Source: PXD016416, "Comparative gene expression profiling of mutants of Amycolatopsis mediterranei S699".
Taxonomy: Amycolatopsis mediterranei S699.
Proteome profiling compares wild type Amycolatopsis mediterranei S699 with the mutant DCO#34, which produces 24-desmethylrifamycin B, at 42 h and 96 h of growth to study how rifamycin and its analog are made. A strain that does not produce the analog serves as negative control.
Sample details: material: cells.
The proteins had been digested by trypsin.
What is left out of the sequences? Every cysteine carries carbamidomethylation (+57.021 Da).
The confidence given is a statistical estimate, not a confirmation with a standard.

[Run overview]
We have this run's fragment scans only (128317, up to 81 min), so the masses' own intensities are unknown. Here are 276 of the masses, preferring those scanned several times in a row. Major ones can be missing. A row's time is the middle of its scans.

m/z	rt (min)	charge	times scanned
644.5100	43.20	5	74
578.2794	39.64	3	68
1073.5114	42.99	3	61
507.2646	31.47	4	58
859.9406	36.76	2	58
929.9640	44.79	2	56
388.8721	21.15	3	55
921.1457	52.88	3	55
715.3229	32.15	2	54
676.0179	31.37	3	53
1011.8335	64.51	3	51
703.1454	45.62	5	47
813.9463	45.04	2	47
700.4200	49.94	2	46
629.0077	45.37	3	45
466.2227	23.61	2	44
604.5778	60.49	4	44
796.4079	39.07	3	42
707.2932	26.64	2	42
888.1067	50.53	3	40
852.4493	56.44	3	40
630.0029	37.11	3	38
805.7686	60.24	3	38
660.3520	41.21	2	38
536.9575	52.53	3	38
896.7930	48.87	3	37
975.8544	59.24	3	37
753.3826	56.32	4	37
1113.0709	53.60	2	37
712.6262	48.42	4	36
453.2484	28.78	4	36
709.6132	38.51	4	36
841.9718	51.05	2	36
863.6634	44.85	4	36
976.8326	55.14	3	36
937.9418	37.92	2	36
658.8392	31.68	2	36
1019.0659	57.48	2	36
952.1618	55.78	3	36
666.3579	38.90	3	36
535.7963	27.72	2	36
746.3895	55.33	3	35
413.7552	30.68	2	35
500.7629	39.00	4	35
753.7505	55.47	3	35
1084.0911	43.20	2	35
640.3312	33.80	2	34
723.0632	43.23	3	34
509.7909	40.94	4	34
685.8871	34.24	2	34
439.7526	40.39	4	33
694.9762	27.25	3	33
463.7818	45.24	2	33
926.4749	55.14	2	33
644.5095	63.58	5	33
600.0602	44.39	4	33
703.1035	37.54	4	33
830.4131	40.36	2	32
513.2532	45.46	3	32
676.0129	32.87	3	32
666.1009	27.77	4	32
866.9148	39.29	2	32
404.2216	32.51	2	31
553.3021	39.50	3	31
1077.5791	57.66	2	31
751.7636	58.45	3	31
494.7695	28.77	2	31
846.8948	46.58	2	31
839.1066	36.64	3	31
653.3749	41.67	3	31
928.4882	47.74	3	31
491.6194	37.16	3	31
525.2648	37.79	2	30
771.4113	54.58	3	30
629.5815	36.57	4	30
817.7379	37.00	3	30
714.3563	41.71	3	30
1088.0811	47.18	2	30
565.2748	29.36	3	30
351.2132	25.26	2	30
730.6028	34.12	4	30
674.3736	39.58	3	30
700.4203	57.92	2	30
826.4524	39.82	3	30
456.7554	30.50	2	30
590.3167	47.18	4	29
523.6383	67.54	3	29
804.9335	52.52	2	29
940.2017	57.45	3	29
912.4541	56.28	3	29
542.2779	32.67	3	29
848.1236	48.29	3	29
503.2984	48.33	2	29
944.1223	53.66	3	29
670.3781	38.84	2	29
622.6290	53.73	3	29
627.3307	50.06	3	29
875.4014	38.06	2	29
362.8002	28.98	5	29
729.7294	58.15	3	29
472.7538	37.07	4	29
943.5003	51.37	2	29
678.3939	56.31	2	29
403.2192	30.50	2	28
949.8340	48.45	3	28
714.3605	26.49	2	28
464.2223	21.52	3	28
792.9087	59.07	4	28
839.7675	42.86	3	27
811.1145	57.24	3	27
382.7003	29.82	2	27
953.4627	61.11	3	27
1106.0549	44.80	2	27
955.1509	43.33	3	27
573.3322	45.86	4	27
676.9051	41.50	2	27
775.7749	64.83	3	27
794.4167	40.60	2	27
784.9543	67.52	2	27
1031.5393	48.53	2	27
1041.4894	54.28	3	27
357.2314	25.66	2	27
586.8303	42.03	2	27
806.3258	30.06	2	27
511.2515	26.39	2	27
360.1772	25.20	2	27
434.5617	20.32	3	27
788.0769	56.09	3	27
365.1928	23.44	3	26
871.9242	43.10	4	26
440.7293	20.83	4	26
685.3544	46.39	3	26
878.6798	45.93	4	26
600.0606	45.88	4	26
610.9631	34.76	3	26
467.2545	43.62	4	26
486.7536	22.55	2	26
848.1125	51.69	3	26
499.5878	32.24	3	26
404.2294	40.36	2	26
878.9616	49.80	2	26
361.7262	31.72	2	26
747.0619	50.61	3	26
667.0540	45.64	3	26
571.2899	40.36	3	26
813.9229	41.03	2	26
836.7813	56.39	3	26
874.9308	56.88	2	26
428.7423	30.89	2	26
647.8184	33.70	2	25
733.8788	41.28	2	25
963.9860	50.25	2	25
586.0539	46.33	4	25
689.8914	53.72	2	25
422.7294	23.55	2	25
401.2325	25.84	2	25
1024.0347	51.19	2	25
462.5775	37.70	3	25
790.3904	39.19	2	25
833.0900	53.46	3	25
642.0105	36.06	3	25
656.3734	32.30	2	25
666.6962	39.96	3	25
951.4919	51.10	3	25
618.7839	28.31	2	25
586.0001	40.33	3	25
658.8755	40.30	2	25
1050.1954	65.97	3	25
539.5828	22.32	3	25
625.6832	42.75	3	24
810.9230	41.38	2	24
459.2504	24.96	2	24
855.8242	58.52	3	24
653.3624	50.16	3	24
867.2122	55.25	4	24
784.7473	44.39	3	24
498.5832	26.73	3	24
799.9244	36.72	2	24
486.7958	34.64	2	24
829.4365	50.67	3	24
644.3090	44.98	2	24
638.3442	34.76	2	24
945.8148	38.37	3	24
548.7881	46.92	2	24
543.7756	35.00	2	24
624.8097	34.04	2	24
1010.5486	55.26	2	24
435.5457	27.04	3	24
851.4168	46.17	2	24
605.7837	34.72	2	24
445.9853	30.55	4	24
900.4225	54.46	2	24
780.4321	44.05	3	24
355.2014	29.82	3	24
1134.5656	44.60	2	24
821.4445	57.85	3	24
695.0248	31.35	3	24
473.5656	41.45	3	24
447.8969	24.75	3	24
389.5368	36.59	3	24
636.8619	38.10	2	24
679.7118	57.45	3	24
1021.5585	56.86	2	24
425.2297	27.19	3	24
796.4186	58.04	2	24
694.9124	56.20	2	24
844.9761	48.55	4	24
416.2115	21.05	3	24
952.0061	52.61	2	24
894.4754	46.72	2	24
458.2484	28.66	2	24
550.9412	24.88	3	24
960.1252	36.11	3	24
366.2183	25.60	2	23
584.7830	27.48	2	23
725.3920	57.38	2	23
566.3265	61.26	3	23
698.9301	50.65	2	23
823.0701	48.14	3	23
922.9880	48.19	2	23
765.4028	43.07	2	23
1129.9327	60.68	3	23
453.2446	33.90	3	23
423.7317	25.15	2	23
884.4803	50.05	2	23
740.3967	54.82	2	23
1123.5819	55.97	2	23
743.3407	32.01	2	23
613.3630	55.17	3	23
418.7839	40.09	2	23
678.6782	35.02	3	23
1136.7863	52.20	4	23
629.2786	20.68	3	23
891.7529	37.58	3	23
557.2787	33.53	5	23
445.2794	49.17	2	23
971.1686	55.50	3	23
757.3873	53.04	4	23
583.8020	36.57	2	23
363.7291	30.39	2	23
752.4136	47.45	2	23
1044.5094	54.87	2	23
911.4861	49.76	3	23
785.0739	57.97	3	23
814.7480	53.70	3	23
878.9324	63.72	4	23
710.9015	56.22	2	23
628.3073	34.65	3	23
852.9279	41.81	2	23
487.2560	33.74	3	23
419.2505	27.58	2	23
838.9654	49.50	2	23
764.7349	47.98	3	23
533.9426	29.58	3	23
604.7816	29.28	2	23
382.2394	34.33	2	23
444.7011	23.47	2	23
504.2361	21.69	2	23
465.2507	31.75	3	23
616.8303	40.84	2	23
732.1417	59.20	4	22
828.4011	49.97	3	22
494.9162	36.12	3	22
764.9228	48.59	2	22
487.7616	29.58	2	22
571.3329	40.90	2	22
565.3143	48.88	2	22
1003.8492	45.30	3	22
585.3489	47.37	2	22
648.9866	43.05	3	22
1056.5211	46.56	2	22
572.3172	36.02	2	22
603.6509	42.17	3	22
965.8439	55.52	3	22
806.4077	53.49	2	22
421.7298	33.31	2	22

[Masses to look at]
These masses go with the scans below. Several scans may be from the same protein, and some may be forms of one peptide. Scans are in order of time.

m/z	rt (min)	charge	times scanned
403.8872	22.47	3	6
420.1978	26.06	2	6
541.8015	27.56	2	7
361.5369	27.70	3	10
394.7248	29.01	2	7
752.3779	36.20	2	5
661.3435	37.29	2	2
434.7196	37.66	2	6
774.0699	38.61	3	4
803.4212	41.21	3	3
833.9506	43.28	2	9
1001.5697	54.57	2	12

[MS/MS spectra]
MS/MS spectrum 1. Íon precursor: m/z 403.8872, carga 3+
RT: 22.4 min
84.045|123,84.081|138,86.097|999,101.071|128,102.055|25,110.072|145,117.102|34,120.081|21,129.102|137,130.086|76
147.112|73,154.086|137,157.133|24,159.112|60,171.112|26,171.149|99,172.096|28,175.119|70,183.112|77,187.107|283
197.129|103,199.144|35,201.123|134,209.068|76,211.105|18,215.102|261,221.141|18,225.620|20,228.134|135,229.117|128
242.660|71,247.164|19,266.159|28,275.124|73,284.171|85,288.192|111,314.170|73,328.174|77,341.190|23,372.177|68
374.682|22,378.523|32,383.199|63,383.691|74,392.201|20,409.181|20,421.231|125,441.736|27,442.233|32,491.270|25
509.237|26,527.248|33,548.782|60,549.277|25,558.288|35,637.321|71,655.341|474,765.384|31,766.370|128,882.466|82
Top candidate: IDVVQPHHHK
Confidence: 99%
Protein: L-glutamate gamma-semialdehyde dehydrogenase (RAM_13525, A0A9R0NV43)
Peaks accounted for:
- y_1, 147.112
- y_2, 284.171
- y_3, 421.231
- y_4, 558.288
- y_5, 655.341
- y_5++, 328.174
- y_6++, 392.201
- y_7, 882.466
- y_7++, 441.736
- y_8++, 491.270
- y_9++, 548.782
- b_2, 229.117
- y_1-H2O, 129.102
- y_1-NH3, 130.086
- y_2-H2O, 266.159
- y_6-NH3, 766.370
- y_6-NH3++, 383.691
- b_2-H2O, 211.105
- a_2, 201.123
- int(VV-CO), 171.149
- int(DV-CO), 187.107
- int(VV), 199.144
- int(DV), 215.102
- int(VQ), 228.134
- int(HH), 275.124
- int(DVV), 314.170
- int(PHH), 372.177
- int(PHHH), 509.237
- imm(Q-NH3), 84.045
- imm(K-NH3), 84.081
- imm(L/I), 86.097
- imm(Q), 101.071
- imm(H), 110.072

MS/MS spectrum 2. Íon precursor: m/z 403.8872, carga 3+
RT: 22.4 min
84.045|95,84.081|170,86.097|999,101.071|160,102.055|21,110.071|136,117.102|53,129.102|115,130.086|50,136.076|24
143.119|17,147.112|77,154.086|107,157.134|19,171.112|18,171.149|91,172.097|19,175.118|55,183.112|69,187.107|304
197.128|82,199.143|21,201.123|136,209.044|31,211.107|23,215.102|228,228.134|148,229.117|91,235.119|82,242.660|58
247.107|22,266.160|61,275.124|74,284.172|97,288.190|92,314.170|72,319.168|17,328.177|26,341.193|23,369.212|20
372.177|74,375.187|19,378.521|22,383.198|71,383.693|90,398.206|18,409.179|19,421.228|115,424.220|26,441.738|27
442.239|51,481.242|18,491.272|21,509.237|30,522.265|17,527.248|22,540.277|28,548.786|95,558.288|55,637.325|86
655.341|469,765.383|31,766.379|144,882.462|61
The same precursor as scan 1 and at about the same time. Shared peaks include scan 1's y_3, y_4, y_5, y_5++, y_7, y_7++, y_8++ and y_9++.
Top candidate: IDVVQPHHHK
Confidence: 99%
Protein: L-glutamate gamma-semialdehyde dehydrogenase (RAM_13525, A0A9R0NV43)
Peaks accounted for:
- y_1, 147.112
- y_2, 284.172
- y_3, 421.228
- y_4, 558.288
- y_5, 655.341
- y_5++, 328.177
- y_7, 882.462
- y_7++, 441.738
- y_8++, 491.272
- y_9++, 548.786
- b_2, 229.117
- y_1-H2O, 129.102
- y_1-NH3, 130.086
- y_2-H2O, 266.160
- y_6-NH3, 766.379
- y_6-NH3++, 383.693
- y_9-NH3++, 540.277
- b_2-H2O, 211.107
- a_2, 201.123
- p-NH3+++, 398.206
- int(VV-CO), 171.149
- int(DV-CO), 187.107
- int(VV), 199.143
- int(DV), 215.102
- int(VQ), 228.134
- int(PH), 235.119
- int(HH), 275.124
- int(DVV), 314.170
- int(PHH), 372.177
- int(PHHH), 509.237
- imm(Q-NH3), 84.045
- imm(K-NH3), 84.081
- imm(L/I), 86.097
- imm(Q), 101.071
- imm(H), 110.071

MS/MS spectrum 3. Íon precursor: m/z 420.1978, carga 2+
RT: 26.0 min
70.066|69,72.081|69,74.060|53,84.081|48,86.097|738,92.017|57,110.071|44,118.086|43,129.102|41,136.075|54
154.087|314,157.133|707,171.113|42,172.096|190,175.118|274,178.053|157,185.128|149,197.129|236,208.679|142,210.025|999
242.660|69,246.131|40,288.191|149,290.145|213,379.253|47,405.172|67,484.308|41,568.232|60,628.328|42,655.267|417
Top candidate: ALSYDDR
Confidence: 99%
Protein: L-glutamate gamma-semialdehyde dehydrogenase (RAM_13525, A0A9R0NV43)
Peaks accounted for:
- y_1, 175.118
- y_2, 290.145
- y_3, 405.172
- y_4, 568.232
- y_5, 655.267
- b_2, 185.128
- a_2, 157.133
- imm(L/I), 86.097
- imm(Y), 136.075

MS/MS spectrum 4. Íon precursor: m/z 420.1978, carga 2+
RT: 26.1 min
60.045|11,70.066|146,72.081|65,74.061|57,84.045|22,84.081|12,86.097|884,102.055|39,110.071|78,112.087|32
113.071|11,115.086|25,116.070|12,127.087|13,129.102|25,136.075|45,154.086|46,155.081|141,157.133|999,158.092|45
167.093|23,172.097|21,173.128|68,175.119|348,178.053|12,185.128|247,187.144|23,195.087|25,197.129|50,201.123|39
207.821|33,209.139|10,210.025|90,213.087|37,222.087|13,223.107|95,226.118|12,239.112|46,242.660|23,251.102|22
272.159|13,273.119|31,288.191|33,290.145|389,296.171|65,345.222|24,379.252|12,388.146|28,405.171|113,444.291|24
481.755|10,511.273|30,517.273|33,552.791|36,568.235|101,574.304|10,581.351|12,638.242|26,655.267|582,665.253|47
Same precursor as scan 3 and at about the same time. The peaks in common include scan 3's b_2, y_1, y_2, y_3, y_4 and y_5.
Top candidate: ALSYDDR
Confidence: 99%
Protein: L-glutamate gamma-semialdehyde dehydrogenase (RAM_13525, A0A9R0NV43)
Peaks accounted for:
- y_1, 175.119
- y_2, 290.145
- y_3, 405.171
- y_4, 568.235
- y_5, 655.267
- b_2, 185.128
- b_3, 272.159
- y_1-NH3, 158.092
- y_2-NH3, 273.119
- y_3-NH3, 388.146
- y_5-NH3, 638.242
- a_2, 157.133
- int(LS-CO), 173.128
- int(LS), 201.123
- int(SY-CO), 223.107
- int(SY), 251.102
- imm(S), 60.045
- imm(L/I), 86.097
- imm(R-NH3), 112.087
- imm(Y), 136.075

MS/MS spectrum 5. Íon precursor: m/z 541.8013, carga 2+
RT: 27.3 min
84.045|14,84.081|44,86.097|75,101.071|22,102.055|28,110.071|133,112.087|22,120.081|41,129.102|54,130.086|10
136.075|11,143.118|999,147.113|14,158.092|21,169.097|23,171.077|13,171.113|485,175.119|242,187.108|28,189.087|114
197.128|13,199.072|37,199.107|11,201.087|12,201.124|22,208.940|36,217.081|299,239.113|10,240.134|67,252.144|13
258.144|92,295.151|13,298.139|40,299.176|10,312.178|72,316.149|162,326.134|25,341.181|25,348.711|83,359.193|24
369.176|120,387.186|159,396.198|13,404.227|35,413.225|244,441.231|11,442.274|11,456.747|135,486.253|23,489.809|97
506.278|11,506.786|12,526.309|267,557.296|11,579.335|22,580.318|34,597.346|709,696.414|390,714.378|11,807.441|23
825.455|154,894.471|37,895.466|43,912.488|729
Top candidate: AVSEVALTHR
Confidence: 99%
Protein: L-glutamate gamma-semialdehyde dehydrogenase (RAM_13525, A0A9R0NV43)
Peaks accounted for:
- y_1, 175.119
- y_2, 312.178
- y_3, 413.225
- y_4, 526.309
- y_5, 597.346
- y_5++, 299.176
- y_6, 696.414
- y_6++, 348.711
- y_7, 825.455
- y_8, 912.488
- y_8++, 456.747
- y_9++, 506.278
- b_2, 171.113
- b_3, 258.144
- b_4, 387.186
- b_5, 486.253
- b_6, 557.296
- y_1-NH3, 158.092
- y_2-NH3, 295.151
- y_3-NH3, 396.198
- y_5-H2O, 579.335
- y_5-NH3, 580.318
- y_7-H2O, 807.441
- y_7-H2O++, 404.227
- y_8-H2O, 894.471
- y_8-NH3, 895.466
- b_3-H2O, 240.134
- b_4-H2O, 369.176
- a_2, 143.118
- a_4, 359.193
- int(VS-H2O), 169.097
- int(VS), 187.108
- int(SE-CO), 189.087
- int(SE-H2O), 199.072
- int(SE), 217.081
- int(TH), 239.113
- int(VSE-H2O), 298.139
- int(VSE), 316.149
- imm(E-H2O), 84.045
- imm(L/I), 86.097
- imm(E), 102.055
- imm(H), 110.071
- imm(R-NH3), 112.087

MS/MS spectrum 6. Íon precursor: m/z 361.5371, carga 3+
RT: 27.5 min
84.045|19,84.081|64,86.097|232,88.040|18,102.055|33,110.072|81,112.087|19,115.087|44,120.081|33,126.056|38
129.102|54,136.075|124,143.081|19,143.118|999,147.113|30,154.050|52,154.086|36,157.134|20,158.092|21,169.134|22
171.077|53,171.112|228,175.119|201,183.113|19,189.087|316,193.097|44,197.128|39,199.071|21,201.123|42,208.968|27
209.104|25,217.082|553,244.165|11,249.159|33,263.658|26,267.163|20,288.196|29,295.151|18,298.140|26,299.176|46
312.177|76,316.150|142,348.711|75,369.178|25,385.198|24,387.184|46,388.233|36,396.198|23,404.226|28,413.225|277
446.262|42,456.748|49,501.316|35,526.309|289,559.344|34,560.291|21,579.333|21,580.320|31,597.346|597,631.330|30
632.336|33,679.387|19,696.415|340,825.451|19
The same neutral mass as scan 5, at another charge and at about the same time. The peaks in common include that scan's y_3, y_4, y_5, y_5++, y_6, y_6++, y_7 and y_8++.
Top candidate: AVSEVALTHR
Confidence: 99%
Protein: L-glutamate gamma-semialdehyde dehydrogenase (RAM_13525, A0A9R0NV43)
Peaks accounted for:
- y_1, 175.119
- y_2, 312.177
- y_3, 413.225
- y_4, 526.309
- y_4++, 263.658
- y_5, 597.346
- y_5++, 299.176
- y_6, 696.415
- y_6++, 348.711
- y_7, 825.451
- y_8++, 456.748
- b_2, 171.112
- b_4, 387.184
- y_1-NH3, 158.092
- y_2-NH3, 295.151
- y_3-NH3, 396.198
- y_5-H2O, 579.333
- y_5-NH3, 580.320
- y_6-NH3, 679.387
- y_7-H2O++, 404.226
- b_4-H2O, 369.178
- a_2, 143.118
- int(SE-CO), 189.087
- int(SE-H2O), 199.071
- int(SE), 217.082
- int(VSE-H2O), 298.140
- int(VSE), 316.150
- imm(E-H2O), 84.045
- imm(L/I), 86.097
- imm(E), 102.055
- imm(H), 110.072
- imm(R-NH3), 112.087

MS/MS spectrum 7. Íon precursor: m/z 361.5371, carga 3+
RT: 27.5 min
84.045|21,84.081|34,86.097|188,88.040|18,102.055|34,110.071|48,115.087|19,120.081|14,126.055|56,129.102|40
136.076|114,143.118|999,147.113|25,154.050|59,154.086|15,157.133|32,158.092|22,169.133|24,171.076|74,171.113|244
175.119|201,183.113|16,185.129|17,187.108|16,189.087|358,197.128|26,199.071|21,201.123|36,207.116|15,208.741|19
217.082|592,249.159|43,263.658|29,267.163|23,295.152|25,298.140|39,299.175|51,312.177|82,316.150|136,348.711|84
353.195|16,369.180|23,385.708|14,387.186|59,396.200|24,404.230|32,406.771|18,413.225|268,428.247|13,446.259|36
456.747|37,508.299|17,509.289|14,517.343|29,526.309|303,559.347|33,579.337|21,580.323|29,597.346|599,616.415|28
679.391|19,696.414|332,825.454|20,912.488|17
Same precursor as scan 6 and at about the same time. Recurring here: that scan's y_4, y_4++, y_5, y_5++, y_6, y_6++, y_7 and y_8++.
Top candidate: AVSEVALTHR
Confidence: 99%
Protein: L-glutamate gamma-semialdehyde dehydrogenase (RAM_13525, A0A9R0NV43)
Peaks accounted for:
- y_1, 175.119
- y_2, 312.177
- y_3, 413.225
- y_3++, 207.116
- y_4, 526.309
- y_4++, 263.658
- y_5, 597.346
- y_5++, 299.175
- y_6, 696.414
- y_6++, 348.711
- y_7, 825.454
- y_8, 912.488
- y_8++, 456.747
- b_2, 171.113
- b_4, 387.186
- y_1-NH3, 158.092
- y_2-NH3, 295.152
- y_3-NH3, 396.200
- y_4-H2O, 508.299
- y_5-H2O, 579.337
- y_5-NH3, 580.323
- y_6-NH3, 679.391
- y_7-H2O++, 404.230
- b_4-H2O, 369.180
- a_2, 143.118
- int(AL-CO), 157.133
- int(AL), 185.129
- int(VS), 187.108
- int(SE-CO), 189.087
- int(SE-H2O), 199.071
- int(SE), 217.082
- int(VSE-H2O), 298.140
- int(VSE), 316.150
- imm(E-H2O), 84.045
- imm(L/I), 86.097
- imm(E), 102.055
- imm(H), 110.071

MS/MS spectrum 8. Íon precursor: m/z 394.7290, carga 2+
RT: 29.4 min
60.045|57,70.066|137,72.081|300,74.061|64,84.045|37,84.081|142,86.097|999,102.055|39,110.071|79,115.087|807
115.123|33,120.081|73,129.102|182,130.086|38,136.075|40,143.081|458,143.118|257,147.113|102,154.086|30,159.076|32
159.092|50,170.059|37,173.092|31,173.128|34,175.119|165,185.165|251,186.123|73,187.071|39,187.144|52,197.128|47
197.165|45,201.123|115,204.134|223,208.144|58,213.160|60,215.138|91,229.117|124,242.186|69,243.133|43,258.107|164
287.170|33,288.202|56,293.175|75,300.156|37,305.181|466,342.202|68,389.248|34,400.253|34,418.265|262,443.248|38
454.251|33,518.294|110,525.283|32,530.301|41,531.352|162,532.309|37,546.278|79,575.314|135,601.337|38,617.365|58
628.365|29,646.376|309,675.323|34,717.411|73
Top candidate: AADLLTGK
Confidence: 99%
Protein: L-glutamate gamma-semialdehyde dehydrogenase (RAM_13525, A0A9R0NV43)
Peaks accounted for:
- y_1, 147.113
- y_2, 204.134
- y_3, 305.181
- y_4, 418.265
- y_5, 531.352
- y_6, 646.376
- y_7, 717.411
- b_2, 143.081
- b_3, 258.107
- y_1-H2O, 129.102
- y_1-NH3, 130.086
- y_2-H2O, 186.123
- y_3-H2O, 287.170
- y_4-H2O, 400.253
- y_4-NH3++, 201.123
- y_6-H2O, 628.365
- a_2, 115.087
- int(TG), 159.076
- int(AD), 187.071
- int(LT-CO), 187.144
- int(LT-H2O), 197.128
- int(LT), 215.138
- int(DL), 229.117
- int(ADL), 300.156
- int(DLL), 342.202
- int(DLLT), 443.248
- imm(T), 74.061
- imm(K-NH3), 84.081
- imm(L/I), 86.097

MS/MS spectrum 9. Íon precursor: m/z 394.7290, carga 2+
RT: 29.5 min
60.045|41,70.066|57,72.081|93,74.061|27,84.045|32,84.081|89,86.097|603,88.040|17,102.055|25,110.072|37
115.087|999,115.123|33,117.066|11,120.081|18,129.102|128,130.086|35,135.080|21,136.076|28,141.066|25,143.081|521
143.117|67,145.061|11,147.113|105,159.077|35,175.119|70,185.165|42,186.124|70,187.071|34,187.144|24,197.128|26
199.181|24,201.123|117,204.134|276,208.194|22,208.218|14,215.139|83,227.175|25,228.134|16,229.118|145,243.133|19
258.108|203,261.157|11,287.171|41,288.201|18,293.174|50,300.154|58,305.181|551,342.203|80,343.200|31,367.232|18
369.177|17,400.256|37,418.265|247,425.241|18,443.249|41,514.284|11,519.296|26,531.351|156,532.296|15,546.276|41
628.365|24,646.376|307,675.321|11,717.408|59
The same precursor as scan 8 and at about the same time. Shared peaks include that scan's b_3, y_1, y_2, y_3, y_4, y_5, y_6 and y_7.
Top candidate: AADLLTGK
Confidence: 99%
Protein: L-glutamate gamma-semialdehyde dehydrogenase (RAM_13525, A0A9R0NV43)
Peaks accounted for:
- y_1, 147.113
- y_2, 204.134
- y_3, 305.181
- y_4, 418.265
- y_5, 531.351
- y_6, 646.376
- y_7, 717.408
- b_2, 143.081
- b_3, 258.108
- y_1-H2O, 129.102
- y_1-NH3, 130.086
- y_2-H2O, 186.124
- y_3-H2O, 287.171
- y_4-H2O, 400.256
- y_4-NH3++, 201.123
- y_6-H2O, 628.365
- a_2, 115.087
- int(TG-H2O), 141.066
- int(TG), 159.077
- int(AD), 187.071
- int(LT-CO), 187.144
- int(LT-H2O), 197.128
- int(LL-CO), 199.181
- int(LT), 215.139
- int(LL), 227.175
- int(DL), 229.118
- int(ADL), 300.154
- int(DLL), 342.203
- int(DLLT), 443.249
- imm(T), 74.061
- imm(K-NH3), 84.081
- imm(L/I), 86.097
- imm(D), 88.040

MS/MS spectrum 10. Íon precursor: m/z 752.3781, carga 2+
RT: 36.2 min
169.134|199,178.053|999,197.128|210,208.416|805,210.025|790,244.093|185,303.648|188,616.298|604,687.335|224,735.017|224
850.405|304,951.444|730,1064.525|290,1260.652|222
Top candidate: NEPVLTYAPGSAER
Confidence: 90%
Protein: L-glutamate gamma-semialdehyde dehydrogenase (RAM_13525, A0A9R0NV43)
Peaks accounted for:
- y_6, 616.298
- y_7, 687.335
- y_8, 850.405
- y_9, 951.444
- y_10, 1064.525
- y_12, 1260.652
- b_2, 244.093
- int(PV), 197.128

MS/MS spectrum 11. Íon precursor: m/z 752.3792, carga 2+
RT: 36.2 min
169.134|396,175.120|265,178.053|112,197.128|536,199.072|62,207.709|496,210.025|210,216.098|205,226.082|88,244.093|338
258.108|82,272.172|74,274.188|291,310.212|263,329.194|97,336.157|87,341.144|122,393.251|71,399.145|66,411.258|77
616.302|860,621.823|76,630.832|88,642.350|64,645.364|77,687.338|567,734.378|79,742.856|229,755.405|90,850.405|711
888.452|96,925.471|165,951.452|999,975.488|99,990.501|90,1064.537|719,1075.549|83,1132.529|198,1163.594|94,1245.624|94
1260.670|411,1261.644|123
The same precursor as scan 10 and at about the same time. Shared peaks include scan 10's b_2, y_6, y_7, y_8, y_9, y_10 and y_12.
Top candidate: NEPVLTYAPGSAER
Confidence: 99%
Protein: L-glutamate gamma-semialdehyde dehydrogenase (RAM_13525, A0A9R0NV43)
Peaks accounted for:
- y_1, 175.120
- y_6, 616.302
- y_7, 687.338
- y_8, 850.405
- y_9, 951.452
- y_10, 1064.537
- y_11, 1163.594
- y_12, 1260.670
- y_12++, 630.832
- b_2, 244.093
- b_3, 341.144
- b_8, 888.452
- y_12-H2O++, 621.823
- b_2-H2O, 226.082
- a_2, 216.098
- int(PV-CO), 169.134
- int(PV), 197.128
- int(PVL), 310.212
- int(TYA), 336.157
- int(PVLT), 411.258
- int(PVLTYA), 645.364

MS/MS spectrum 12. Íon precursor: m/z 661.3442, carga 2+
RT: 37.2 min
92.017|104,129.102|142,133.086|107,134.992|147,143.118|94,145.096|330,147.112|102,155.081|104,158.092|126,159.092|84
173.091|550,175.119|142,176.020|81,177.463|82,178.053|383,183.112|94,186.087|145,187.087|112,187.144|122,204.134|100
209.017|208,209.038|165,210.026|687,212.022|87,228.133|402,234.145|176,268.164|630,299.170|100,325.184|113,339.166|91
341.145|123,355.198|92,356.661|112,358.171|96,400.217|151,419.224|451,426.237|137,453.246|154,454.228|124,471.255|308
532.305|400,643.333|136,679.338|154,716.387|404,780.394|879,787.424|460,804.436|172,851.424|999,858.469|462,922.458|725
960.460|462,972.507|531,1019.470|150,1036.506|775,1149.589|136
Top candidate: ATLNAATM[Oxidation]LGQSK
Confidence: 99%
Protein: L-glutamate gamma-semialdehyde dehydrogenase (RAM_13525, A0A9R0NV43)
Peaks accounted for:
- y_1, 147.112
- y_2, 234.145
- y_4, 419.224
- y_5, 532.305
- y_6, 679.338
- y_7, 780.394
- y_8, 851.424
- y_9, 922.458
- y_10, 1036.506
- y_11, 1149.589
- b_2, 173.091
- b_4, 400.217
- b_5, 471.255
- b_7, 643.333
- y_1-H2O, 129.102
- y_7-CH4SO, 716.387
- y_8-CH4SO, 787.424
- y_9-CH4SO, 858.469
- y_10-CH4SO, 972.507
- y_10-NH3, 1019.470
- b_2-H2O, 155.081
- b_3-H2O, 268.164
- b_5-H2O, 453.246
- b_5-NH3, 454.228
- a_2, 145.096
- int(NA-CO), 158.092
- int(NA), 186.087
- int(LN), 228.133
- int(LNA), 299.170
- int(NAAT), 358.171

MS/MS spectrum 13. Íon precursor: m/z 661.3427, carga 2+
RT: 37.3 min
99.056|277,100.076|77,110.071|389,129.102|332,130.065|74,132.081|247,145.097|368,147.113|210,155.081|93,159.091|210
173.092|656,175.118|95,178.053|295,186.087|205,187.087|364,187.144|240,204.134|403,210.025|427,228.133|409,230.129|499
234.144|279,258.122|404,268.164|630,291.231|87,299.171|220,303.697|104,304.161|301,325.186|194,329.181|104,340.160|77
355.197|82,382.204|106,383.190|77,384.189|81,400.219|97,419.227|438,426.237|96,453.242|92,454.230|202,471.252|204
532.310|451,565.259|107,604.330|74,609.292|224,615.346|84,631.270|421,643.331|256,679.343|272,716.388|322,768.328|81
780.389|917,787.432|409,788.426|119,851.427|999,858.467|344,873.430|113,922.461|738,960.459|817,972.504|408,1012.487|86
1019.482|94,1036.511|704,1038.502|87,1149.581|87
The same precursor as scan 12 and at about the same time. The peaks in common include that scan's y_4, y_5, y_6, y_7, y_8, y_9, y_10 and y_11.
Top candidate: ATLNAATM[Oxidation]LGQSK
Confidence: 99%
Protein: L-glutamate gamma-semialdehyde dehydrogenase (RAM_13525, A0A9R0NV43)
Peaks accounted for:
- y_1, 147.113
- y_2, 234.144
- y_4, 419.227
- y_5, 532.310
- y_6, 679.343
- y_7, 780.389
- y_8, 851.427
- y_9, 922.461
- y_10, 1036.511
- y_11, 1149.581
- b_2, 173.092
- b_4, 400.219
- b_5, 471.252
- b_7, 643.331
- y_1-H2O, 129.102
- y_7-CH4SO, 716.388
- y_8-CH4SO, 787.432
- y_9-CH4SO, 858.467
- y_10-CH4SO, 972.504
- y_10-NH3, 1019.482
- b_2-H2O, 155.081
- b_3-H2O, 268.164
- b_4-H2O, 382.204
- b_4-NH3, 383.190
- b_5-H2O, 453.242
- b_5-NH3, 454.230
- a_2, 145.097
- a_7, 615.346
- int(NA), 186.087
- int(LN), 228.133
- int(LNA), 299.171
- int(TLN), 329.181

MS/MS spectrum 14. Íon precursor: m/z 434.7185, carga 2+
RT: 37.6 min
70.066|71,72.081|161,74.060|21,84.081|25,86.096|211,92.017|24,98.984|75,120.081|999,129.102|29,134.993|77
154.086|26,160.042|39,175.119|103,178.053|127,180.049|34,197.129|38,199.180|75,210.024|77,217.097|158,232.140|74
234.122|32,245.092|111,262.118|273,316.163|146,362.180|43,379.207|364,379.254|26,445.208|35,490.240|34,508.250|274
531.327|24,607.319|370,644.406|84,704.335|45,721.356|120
Top candidate: FNVEFGR
Confidence: 99%
Protein: L-glutamate gamma-semialdehyde dehydrogenase (RAM_13525, A0A9R0NV43)
Peaks accounted for:
- y_1, 175.119
- y_2, 232.140
- y_3, 379.207
- y_4, 508.250
- y_5, 607.319
- y_6, 721.356
- b_2, 262.118
- y_3-NH3, 362.180
- y_4-H2O, 490.240
- y_6-NH3, 704.335
- b_2-NH3, 245.092
- a_2, 234.122
- imm(V), 72.081
- imm(F), 120.081

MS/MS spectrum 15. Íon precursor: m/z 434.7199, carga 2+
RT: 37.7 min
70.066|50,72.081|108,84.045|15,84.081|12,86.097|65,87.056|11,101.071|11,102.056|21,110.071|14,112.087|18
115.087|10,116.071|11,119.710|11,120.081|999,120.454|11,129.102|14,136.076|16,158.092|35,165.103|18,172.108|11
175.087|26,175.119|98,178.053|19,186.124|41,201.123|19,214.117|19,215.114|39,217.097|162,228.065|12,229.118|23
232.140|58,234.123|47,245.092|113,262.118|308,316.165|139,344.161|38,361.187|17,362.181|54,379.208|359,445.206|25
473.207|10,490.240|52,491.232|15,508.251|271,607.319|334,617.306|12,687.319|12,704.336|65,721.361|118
Same precursor as scan 14 and at about the same time. Shared peaks include that scan's b_2, y_1, y_2, y_3, y_4, y_5 and y_6.
Top candidate: FNVEFGR
Confidence: 99%
Protein: L-glutamate gamma-semialdehyde dehydrogenase (RAM_13525, A0A9R0NV43)
Peaks accounted for:
- y_1, 175.119
- y_2, 232.140
- y_3, 379.208
- y_4, 508.251
- y_5, 607.319
- y_6, 721.361
- b_2, 262.118
- b_3, 361.187
- y_1-NH3, 158.092
- y_2-NH3, 215.114
- y_3-NH3, 362.181
- y_4-H2O, 490.240
- y_6-NH3, 704.336
- b_2-NH3, 245.092
- b_3-NH3, 344.161
- b_4-NH3, 473.207
- a_2, 234.123
- int(NV-CO), 186.124
- int(VE-CO), 201.123
- int(NV), 214.117
- int(VE), 229.118
- imm(V), 72.081
- imm(E-H2O), 84.045
- imm(N), 87.056
- imm(E), 102.056
- imm(R-NH3), 112.087
- imm(F), 120.081

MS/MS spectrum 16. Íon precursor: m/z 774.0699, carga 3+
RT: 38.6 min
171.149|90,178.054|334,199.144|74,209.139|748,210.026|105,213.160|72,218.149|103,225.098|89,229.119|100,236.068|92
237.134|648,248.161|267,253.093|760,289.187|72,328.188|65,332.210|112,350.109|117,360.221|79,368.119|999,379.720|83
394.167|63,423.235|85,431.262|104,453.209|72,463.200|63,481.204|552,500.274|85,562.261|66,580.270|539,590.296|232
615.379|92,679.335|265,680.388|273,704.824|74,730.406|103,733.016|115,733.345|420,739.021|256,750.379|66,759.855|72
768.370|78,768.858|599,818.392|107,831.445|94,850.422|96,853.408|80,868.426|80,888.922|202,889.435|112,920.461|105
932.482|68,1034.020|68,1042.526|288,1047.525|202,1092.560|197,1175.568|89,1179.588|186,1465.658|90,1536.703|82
Top candidate: HVLGTIHSATQQDTTDAIAAAAK
Confidence: 99%
Protein: L-glutamate gamma-semialdehyde dehydrogenase (RAM_13525, A0A9R0NV43)
Peaks accounted for:
- y_2, 218.149
- y_3, 289.187
- y_4, 360.221
- y_5, 431.262
- y_7, 615.379
- y_8, 730.406
- y_9, 831.445
- y_11, 1047.525
- y_12, 1175.568
- y_17++, 850.422
- y_21++, 1042.526
- b_2, 237.134
- b_7++, 379.720
- b_8++, 423.235
- b_16++, 853.408
- b_17++, 888.922
- y_21-NH3++, 1034.020
- b_3-H2O, 332.210
- b_10-H2O++, 500.274
- a_2, 209.139

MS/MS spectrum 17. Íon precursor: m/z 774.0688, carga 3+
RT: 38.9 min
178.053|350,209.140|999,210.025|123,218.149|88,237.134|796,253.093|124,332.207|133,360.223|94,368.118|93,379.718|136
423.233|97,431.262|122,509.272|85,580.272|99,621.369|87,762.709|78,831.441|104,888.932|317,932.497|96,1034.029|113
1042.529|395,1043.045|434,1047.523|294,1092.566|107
The same precursor as scan 16 and at about the same time. Recurring here: scan 16's b_7++, b_8++, b_17++, y_2, y_4, y_5, y_11 and y_21++.
Top candidate: HVLGTIHSATQQDTTDAIAAAAK
Confidence: 99%
Protein: L-glutamate gamma-semialdehyde dehydrogenase (RAM_13525, A0A9R0NV43)
Peaks accounted for:
- y_2, 218.149
- y_4, 360.223
- y_5, 431.262
- y_10, 932.497
- y_11, 1047.523
- y_21++, 1042.529
- b_2, 237.134
- b_6, 621.369
- b_7++, 379.718
- b_8++, 423.233
- b_10++, 509.272
- b_17++, 888.932
- y_21-NH3++, 1034.029
- b_3-H2O, 332.207
- a_2, 209.140

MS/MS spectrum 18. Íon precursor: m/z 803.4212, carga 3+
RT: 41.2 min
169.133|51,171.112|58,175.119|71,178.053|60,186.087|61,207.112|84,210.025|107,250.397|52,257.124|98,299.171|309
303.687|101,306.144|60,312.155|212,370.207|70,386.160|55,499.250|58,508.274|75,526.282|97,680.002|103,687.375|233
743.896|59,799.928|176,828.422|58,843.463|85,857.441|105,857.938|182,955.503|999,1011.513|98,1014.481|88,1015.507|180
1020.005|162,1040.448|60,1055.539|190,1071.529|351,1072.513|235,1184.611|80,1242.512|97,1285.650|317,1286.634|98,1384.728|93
Top candidate: LGQAEPVDLTVTIGGEQRPGGGEK
Confidence: 99%
Protein: L-glutamate gamma-semialdehyde dehydrogenase (RAM_13525, A0A9R0NV43)
Peaks accounted for:
- y_8, 828.422
- y_10, 1014.481
- y_11, 1071.529
- y_12, 1184.611
- y_13, 1285.650
- y_14, 1384.728
- y_16++, 799.928
- y_17++, 857.441
- y_19++, 955.503
- y_20++, 1020.005
- y_21++, 1055.539
- b_2, 171.112
- b_3, 299.171
- b_4, 370.207
- b_5, 499.250
- y_20-NH3++, 1011.513
- int(GQ), 186.087
- int(GQA), 257.124
- int(PVD), 312.155
- y_17++ iso1, 857.938

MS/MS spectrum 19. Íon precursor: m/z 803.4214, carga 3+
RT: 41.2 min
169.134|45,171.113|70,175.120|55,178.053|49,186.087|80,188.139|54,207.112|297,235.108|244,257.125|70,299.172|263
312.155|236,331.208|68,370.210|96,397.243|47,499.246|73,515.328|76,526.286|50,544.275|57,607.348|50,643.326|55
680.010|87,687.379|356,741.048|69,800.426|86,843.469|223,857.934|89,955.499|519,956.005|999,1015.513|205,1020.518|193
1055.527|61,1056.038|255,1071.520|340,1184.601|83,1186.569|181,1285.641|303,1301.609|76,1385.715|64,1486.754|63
Same precursor as scan 18 and at about the same time. Recurring here: scan 18's b_3, b_4, b_5, y_11, y_12, y_13, y_19++ and y_21++.
Top candidate: LGQAEPVDLTVTIGGEQRPGGGEK
Confidence: 90%
Protein: L-glutamate gamma-semialdehyde dehydrogenase (RAM_13525, A0A9R0NV43)
Peaks accounted for:
- y_6, 544.275
- y_11, 1071.520
- y_12, 1184.601
- y_13, 1285.641
- y_13++, 643.326
- y_19++, 955.499
- y_21++, 1055.527
- b_2, 171.113
- b_3, 299.172
- b_4, 370.210
- b_5, 499.246
- int(GQA), 257.125
- int(PVD), 312.155
- int(PVDLT), 526.286
- y_19++ iso1, 956.005

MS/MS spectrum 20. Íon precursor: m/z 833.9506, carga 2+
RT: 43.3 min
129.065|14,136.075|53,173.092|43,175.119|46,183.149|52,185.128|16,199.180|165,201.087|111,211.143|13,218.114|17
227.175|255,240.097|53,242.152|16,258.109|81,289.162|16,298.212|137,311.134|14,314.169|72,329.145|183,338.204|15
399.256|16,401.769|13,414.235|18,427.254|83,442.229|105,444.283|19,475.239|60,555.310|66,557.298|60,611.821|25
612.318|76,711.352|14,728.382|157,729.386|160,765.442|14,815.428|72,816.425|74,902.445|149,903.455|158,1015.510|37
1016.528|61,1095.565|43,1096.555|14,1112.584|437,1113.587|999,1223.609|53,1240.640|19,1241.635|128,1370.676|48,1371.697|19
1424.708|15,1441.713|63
Top candidate: ILAEQPISSPGVWNR
Confidence: 99%
Protein: L-glutamate gamma-semialdehyde dehydrogenase (RAM_13525, A0A9R0NV43)
Peaks accounted for:
- y_1, 175.119
- y_2, 289.162
- y_3, 475.239
- y_6, 728.382
- y_8, 902.445
- y_10, 1112.584
- y_11, 1240.640
- b_2, 227.175
- b_3, 298.212
- b_4, 427.254
- b_5, 555.310
- b_7, 765.442
- y_6-NH3, 711.352
- y_10-NH3, 1095.565
- y_11-NH3, 1223.609
- y_11-H2O++, 611.821
- y_11-NH3++, 612.318
- a_2, 199.180
- int(AE-CO), 173.092
- int(PI-CO), 183.149
- int(LA), 185.128
- int(AE), 201.087
- int(PI), 211.143
- int(EQ-H2O), 240.097
- int(EQ), 258.109
- int(AEQ-H2O), 311.134
- int(LAE), 314.169
- int(AEQ), 329.145
- int(LAEQ), 442.229
- y_8 iso1, 903.455

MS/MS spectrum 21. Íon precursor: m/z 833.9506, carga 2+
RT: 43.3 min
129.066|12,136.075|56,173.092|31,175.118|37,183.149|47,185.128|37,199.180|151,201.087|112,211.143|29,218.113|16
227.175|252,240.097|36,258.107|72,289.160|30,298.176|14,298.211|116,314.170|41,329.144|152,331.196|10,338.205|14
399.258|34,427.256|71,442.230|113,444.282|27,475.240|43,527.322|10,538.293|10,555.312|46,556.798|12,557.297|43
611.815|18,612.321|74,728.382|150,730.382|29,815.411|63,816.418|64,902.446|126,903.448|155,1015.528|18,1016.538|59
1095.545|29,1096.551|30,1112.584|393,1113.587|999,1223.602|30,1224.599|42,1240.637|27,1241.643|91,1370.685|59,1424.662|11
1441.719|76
Same precursor as scan 20 and at about the same time. The peaks in common include that scan's b_5, y_1, y_2, y_3, y_6, y_8, y_10 and y_11.
Top candidate: ILAEQPISSPGVWNR
Confidence: 99%
Protein: L-glutamate gamma-semialdehyde dehydrogenase (RAM_13525, A0A9R0NV43)
Peaks accounted for:
- y_1, 175.118
- y_2, 289.160
- y_3, 475.240
- y_6, 728.382
- y_7, 815.411
- y_8, 902.446
- y_9, 1015.528
- y_10, 1112.584
- y_10++, 556.798
- y_11, 1240.637
- b_2, 227.175
- b_3, 298.211
- b_4, 427.256
- b_5, 555.312
- y_10-NH3, 1095.545
- y_11-NH3, 1223.602
- y_11-H2O++, 611.815
- a_2, 199.180
- a_4, 399.258
- int(AE-CO), 173.092
- int(PI-CO), 183.149
- int(LA), 185.128
- int(AE), 201.087
- int(PI), 211.143
- int(EQ-H2O), 240.097
- int(EQ), 258.107
- int(PIS), 298.176
- int(LAE), 314.170
- int(AEQ), 329.144
- int(LAEQ), 442.230
- y_7 iso1, 816.418
- y_10-NH3 iso1, 1096.551
- y_11-NH3 iso1, 1224.599

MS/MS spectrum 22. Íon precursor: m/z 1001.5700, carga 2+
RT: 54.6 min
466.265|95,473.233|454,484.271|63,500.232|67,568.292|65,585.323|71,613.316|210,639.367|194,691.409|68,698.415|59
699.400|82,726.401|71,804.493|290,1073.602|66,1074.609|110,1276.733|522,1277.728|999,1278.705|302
Top candidate: LLEEAGLPPGVINLLPGDGK
Confidence: 60%
Protein: L-glutamate gamma-semialdehyde dehydrogenase (RAM_13525, A0A9R0NV43), if the peptide is right
Peaks accounted for:
- y_5, 473.233
- y_7, 699.400
- b_6, 613.316
- b_7, 726.401
- a_6, 585.323

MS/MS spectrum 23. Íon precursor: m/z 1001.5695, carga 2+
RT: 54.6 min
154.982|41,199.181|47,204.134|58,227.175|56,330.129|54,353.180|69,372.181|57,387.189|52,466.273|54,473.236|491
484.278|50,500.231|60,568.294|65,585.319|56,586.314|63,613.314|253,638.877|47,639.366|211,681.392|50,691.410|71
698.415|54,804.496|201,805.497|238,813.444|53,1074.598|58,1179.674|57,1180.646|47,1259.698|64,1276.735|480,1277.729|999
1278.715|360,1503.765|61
Top candidate: LLEEAGLPPGVINLLPGDGK
Confidence: 90%
Protein: L-glutamate gamma-semialdehyde dehydrogenase (RAM_13525, A0A9R0NV43)
Peaks accounted for:
- y_2, 204.134
- y_5, 473.236
- y_6, 586.314
- y_8, 813.444
- y_12, 1179.674
- y_13, 1276.735
- y_13++, 638.877
- b_2, 227.175
- b_6, 613.314
- y_7-H2O, 681.392
- y_13-NH3, 1259.698
- a_2, 199.181
- int(EEA), 330.129

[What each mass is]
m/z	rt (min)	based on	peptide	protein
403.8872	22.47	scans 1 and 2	IDVVQPHHHK	L-glutamate gamma-semialdehyde dehydrogenase (A0A9R0NV43)
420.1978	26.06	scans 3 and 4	ALSYDDR	L-glutamate gamma-semialdehyde dehydrogenase (A0A9R0NV43)
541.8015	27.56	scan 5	AVSEVALTHR	L-glutamate gamma-semialdehyde dehydrogenase (A0A9R0NV43)
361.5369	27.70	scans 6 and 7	AVSEVALTHR	L-glutamate gamma-semialdehyde dehydrogenase (A0A9R0NV43)
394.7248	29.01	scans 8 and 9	AADLLTGK	L-glutamate gamma-semialdehyde dehydrogenase (A0A9R0NV43)
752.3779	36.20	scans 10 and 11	NEPVLTYAPGSAER	L-glutamate gamma-semialdehyde dehydrogenase (A0A9R0NV43)
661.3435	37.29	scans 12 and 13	ATLNAATM[Oxidation]LGQSK	L-glutamate gamma-semialdehyde dehydrogenase (A0A9R0NV43)
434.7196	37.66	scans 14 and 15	FNVEFGR	L-glutamate gamma-semialdehyde dehydrogenase (A0A9R0NV43)
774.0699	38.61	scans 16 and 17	HVLGTIHSATQQDTTDAIAAAAK	L-glutamate gamma-semialdehyde dehydrogenase (A0A9R0NV43)
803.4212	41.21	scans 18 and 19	LGQAEPVDLTVTIGGEQRPGGGEK	L-glutamate gamma-semialdehyde dehydrogenase (A0A9R0NV43)
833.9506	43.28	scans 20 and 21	ILAEQPISSPGVWNR	L-glutamate gamma-semialdehyde dehydrogenase (A0A9R0NV43)
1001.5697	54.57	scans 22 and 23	LLEEAGLPPGVINLLPGDGK	L-glutamate gamma-semialdehyde dehydrogenase (A0A9R0NV43)

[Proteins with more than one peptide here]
- Scans 1, 2, 3, 4, 5, 6, 7, 8, 9, 10, 11, 12, 13, 14, 15, 16, 17, 18, 19, 20, 21 and 23: 11 peptides of L-glutamate gamma-semialdehyde dehydrogenase (RAM_13525, A0A9R0NV43). These scans cover residues 12-25, 35-91, 98-104, 111-118, 121-133, 152-158, 160-174 and 228-257 of its 542 residues. Scan 22 may belong here too.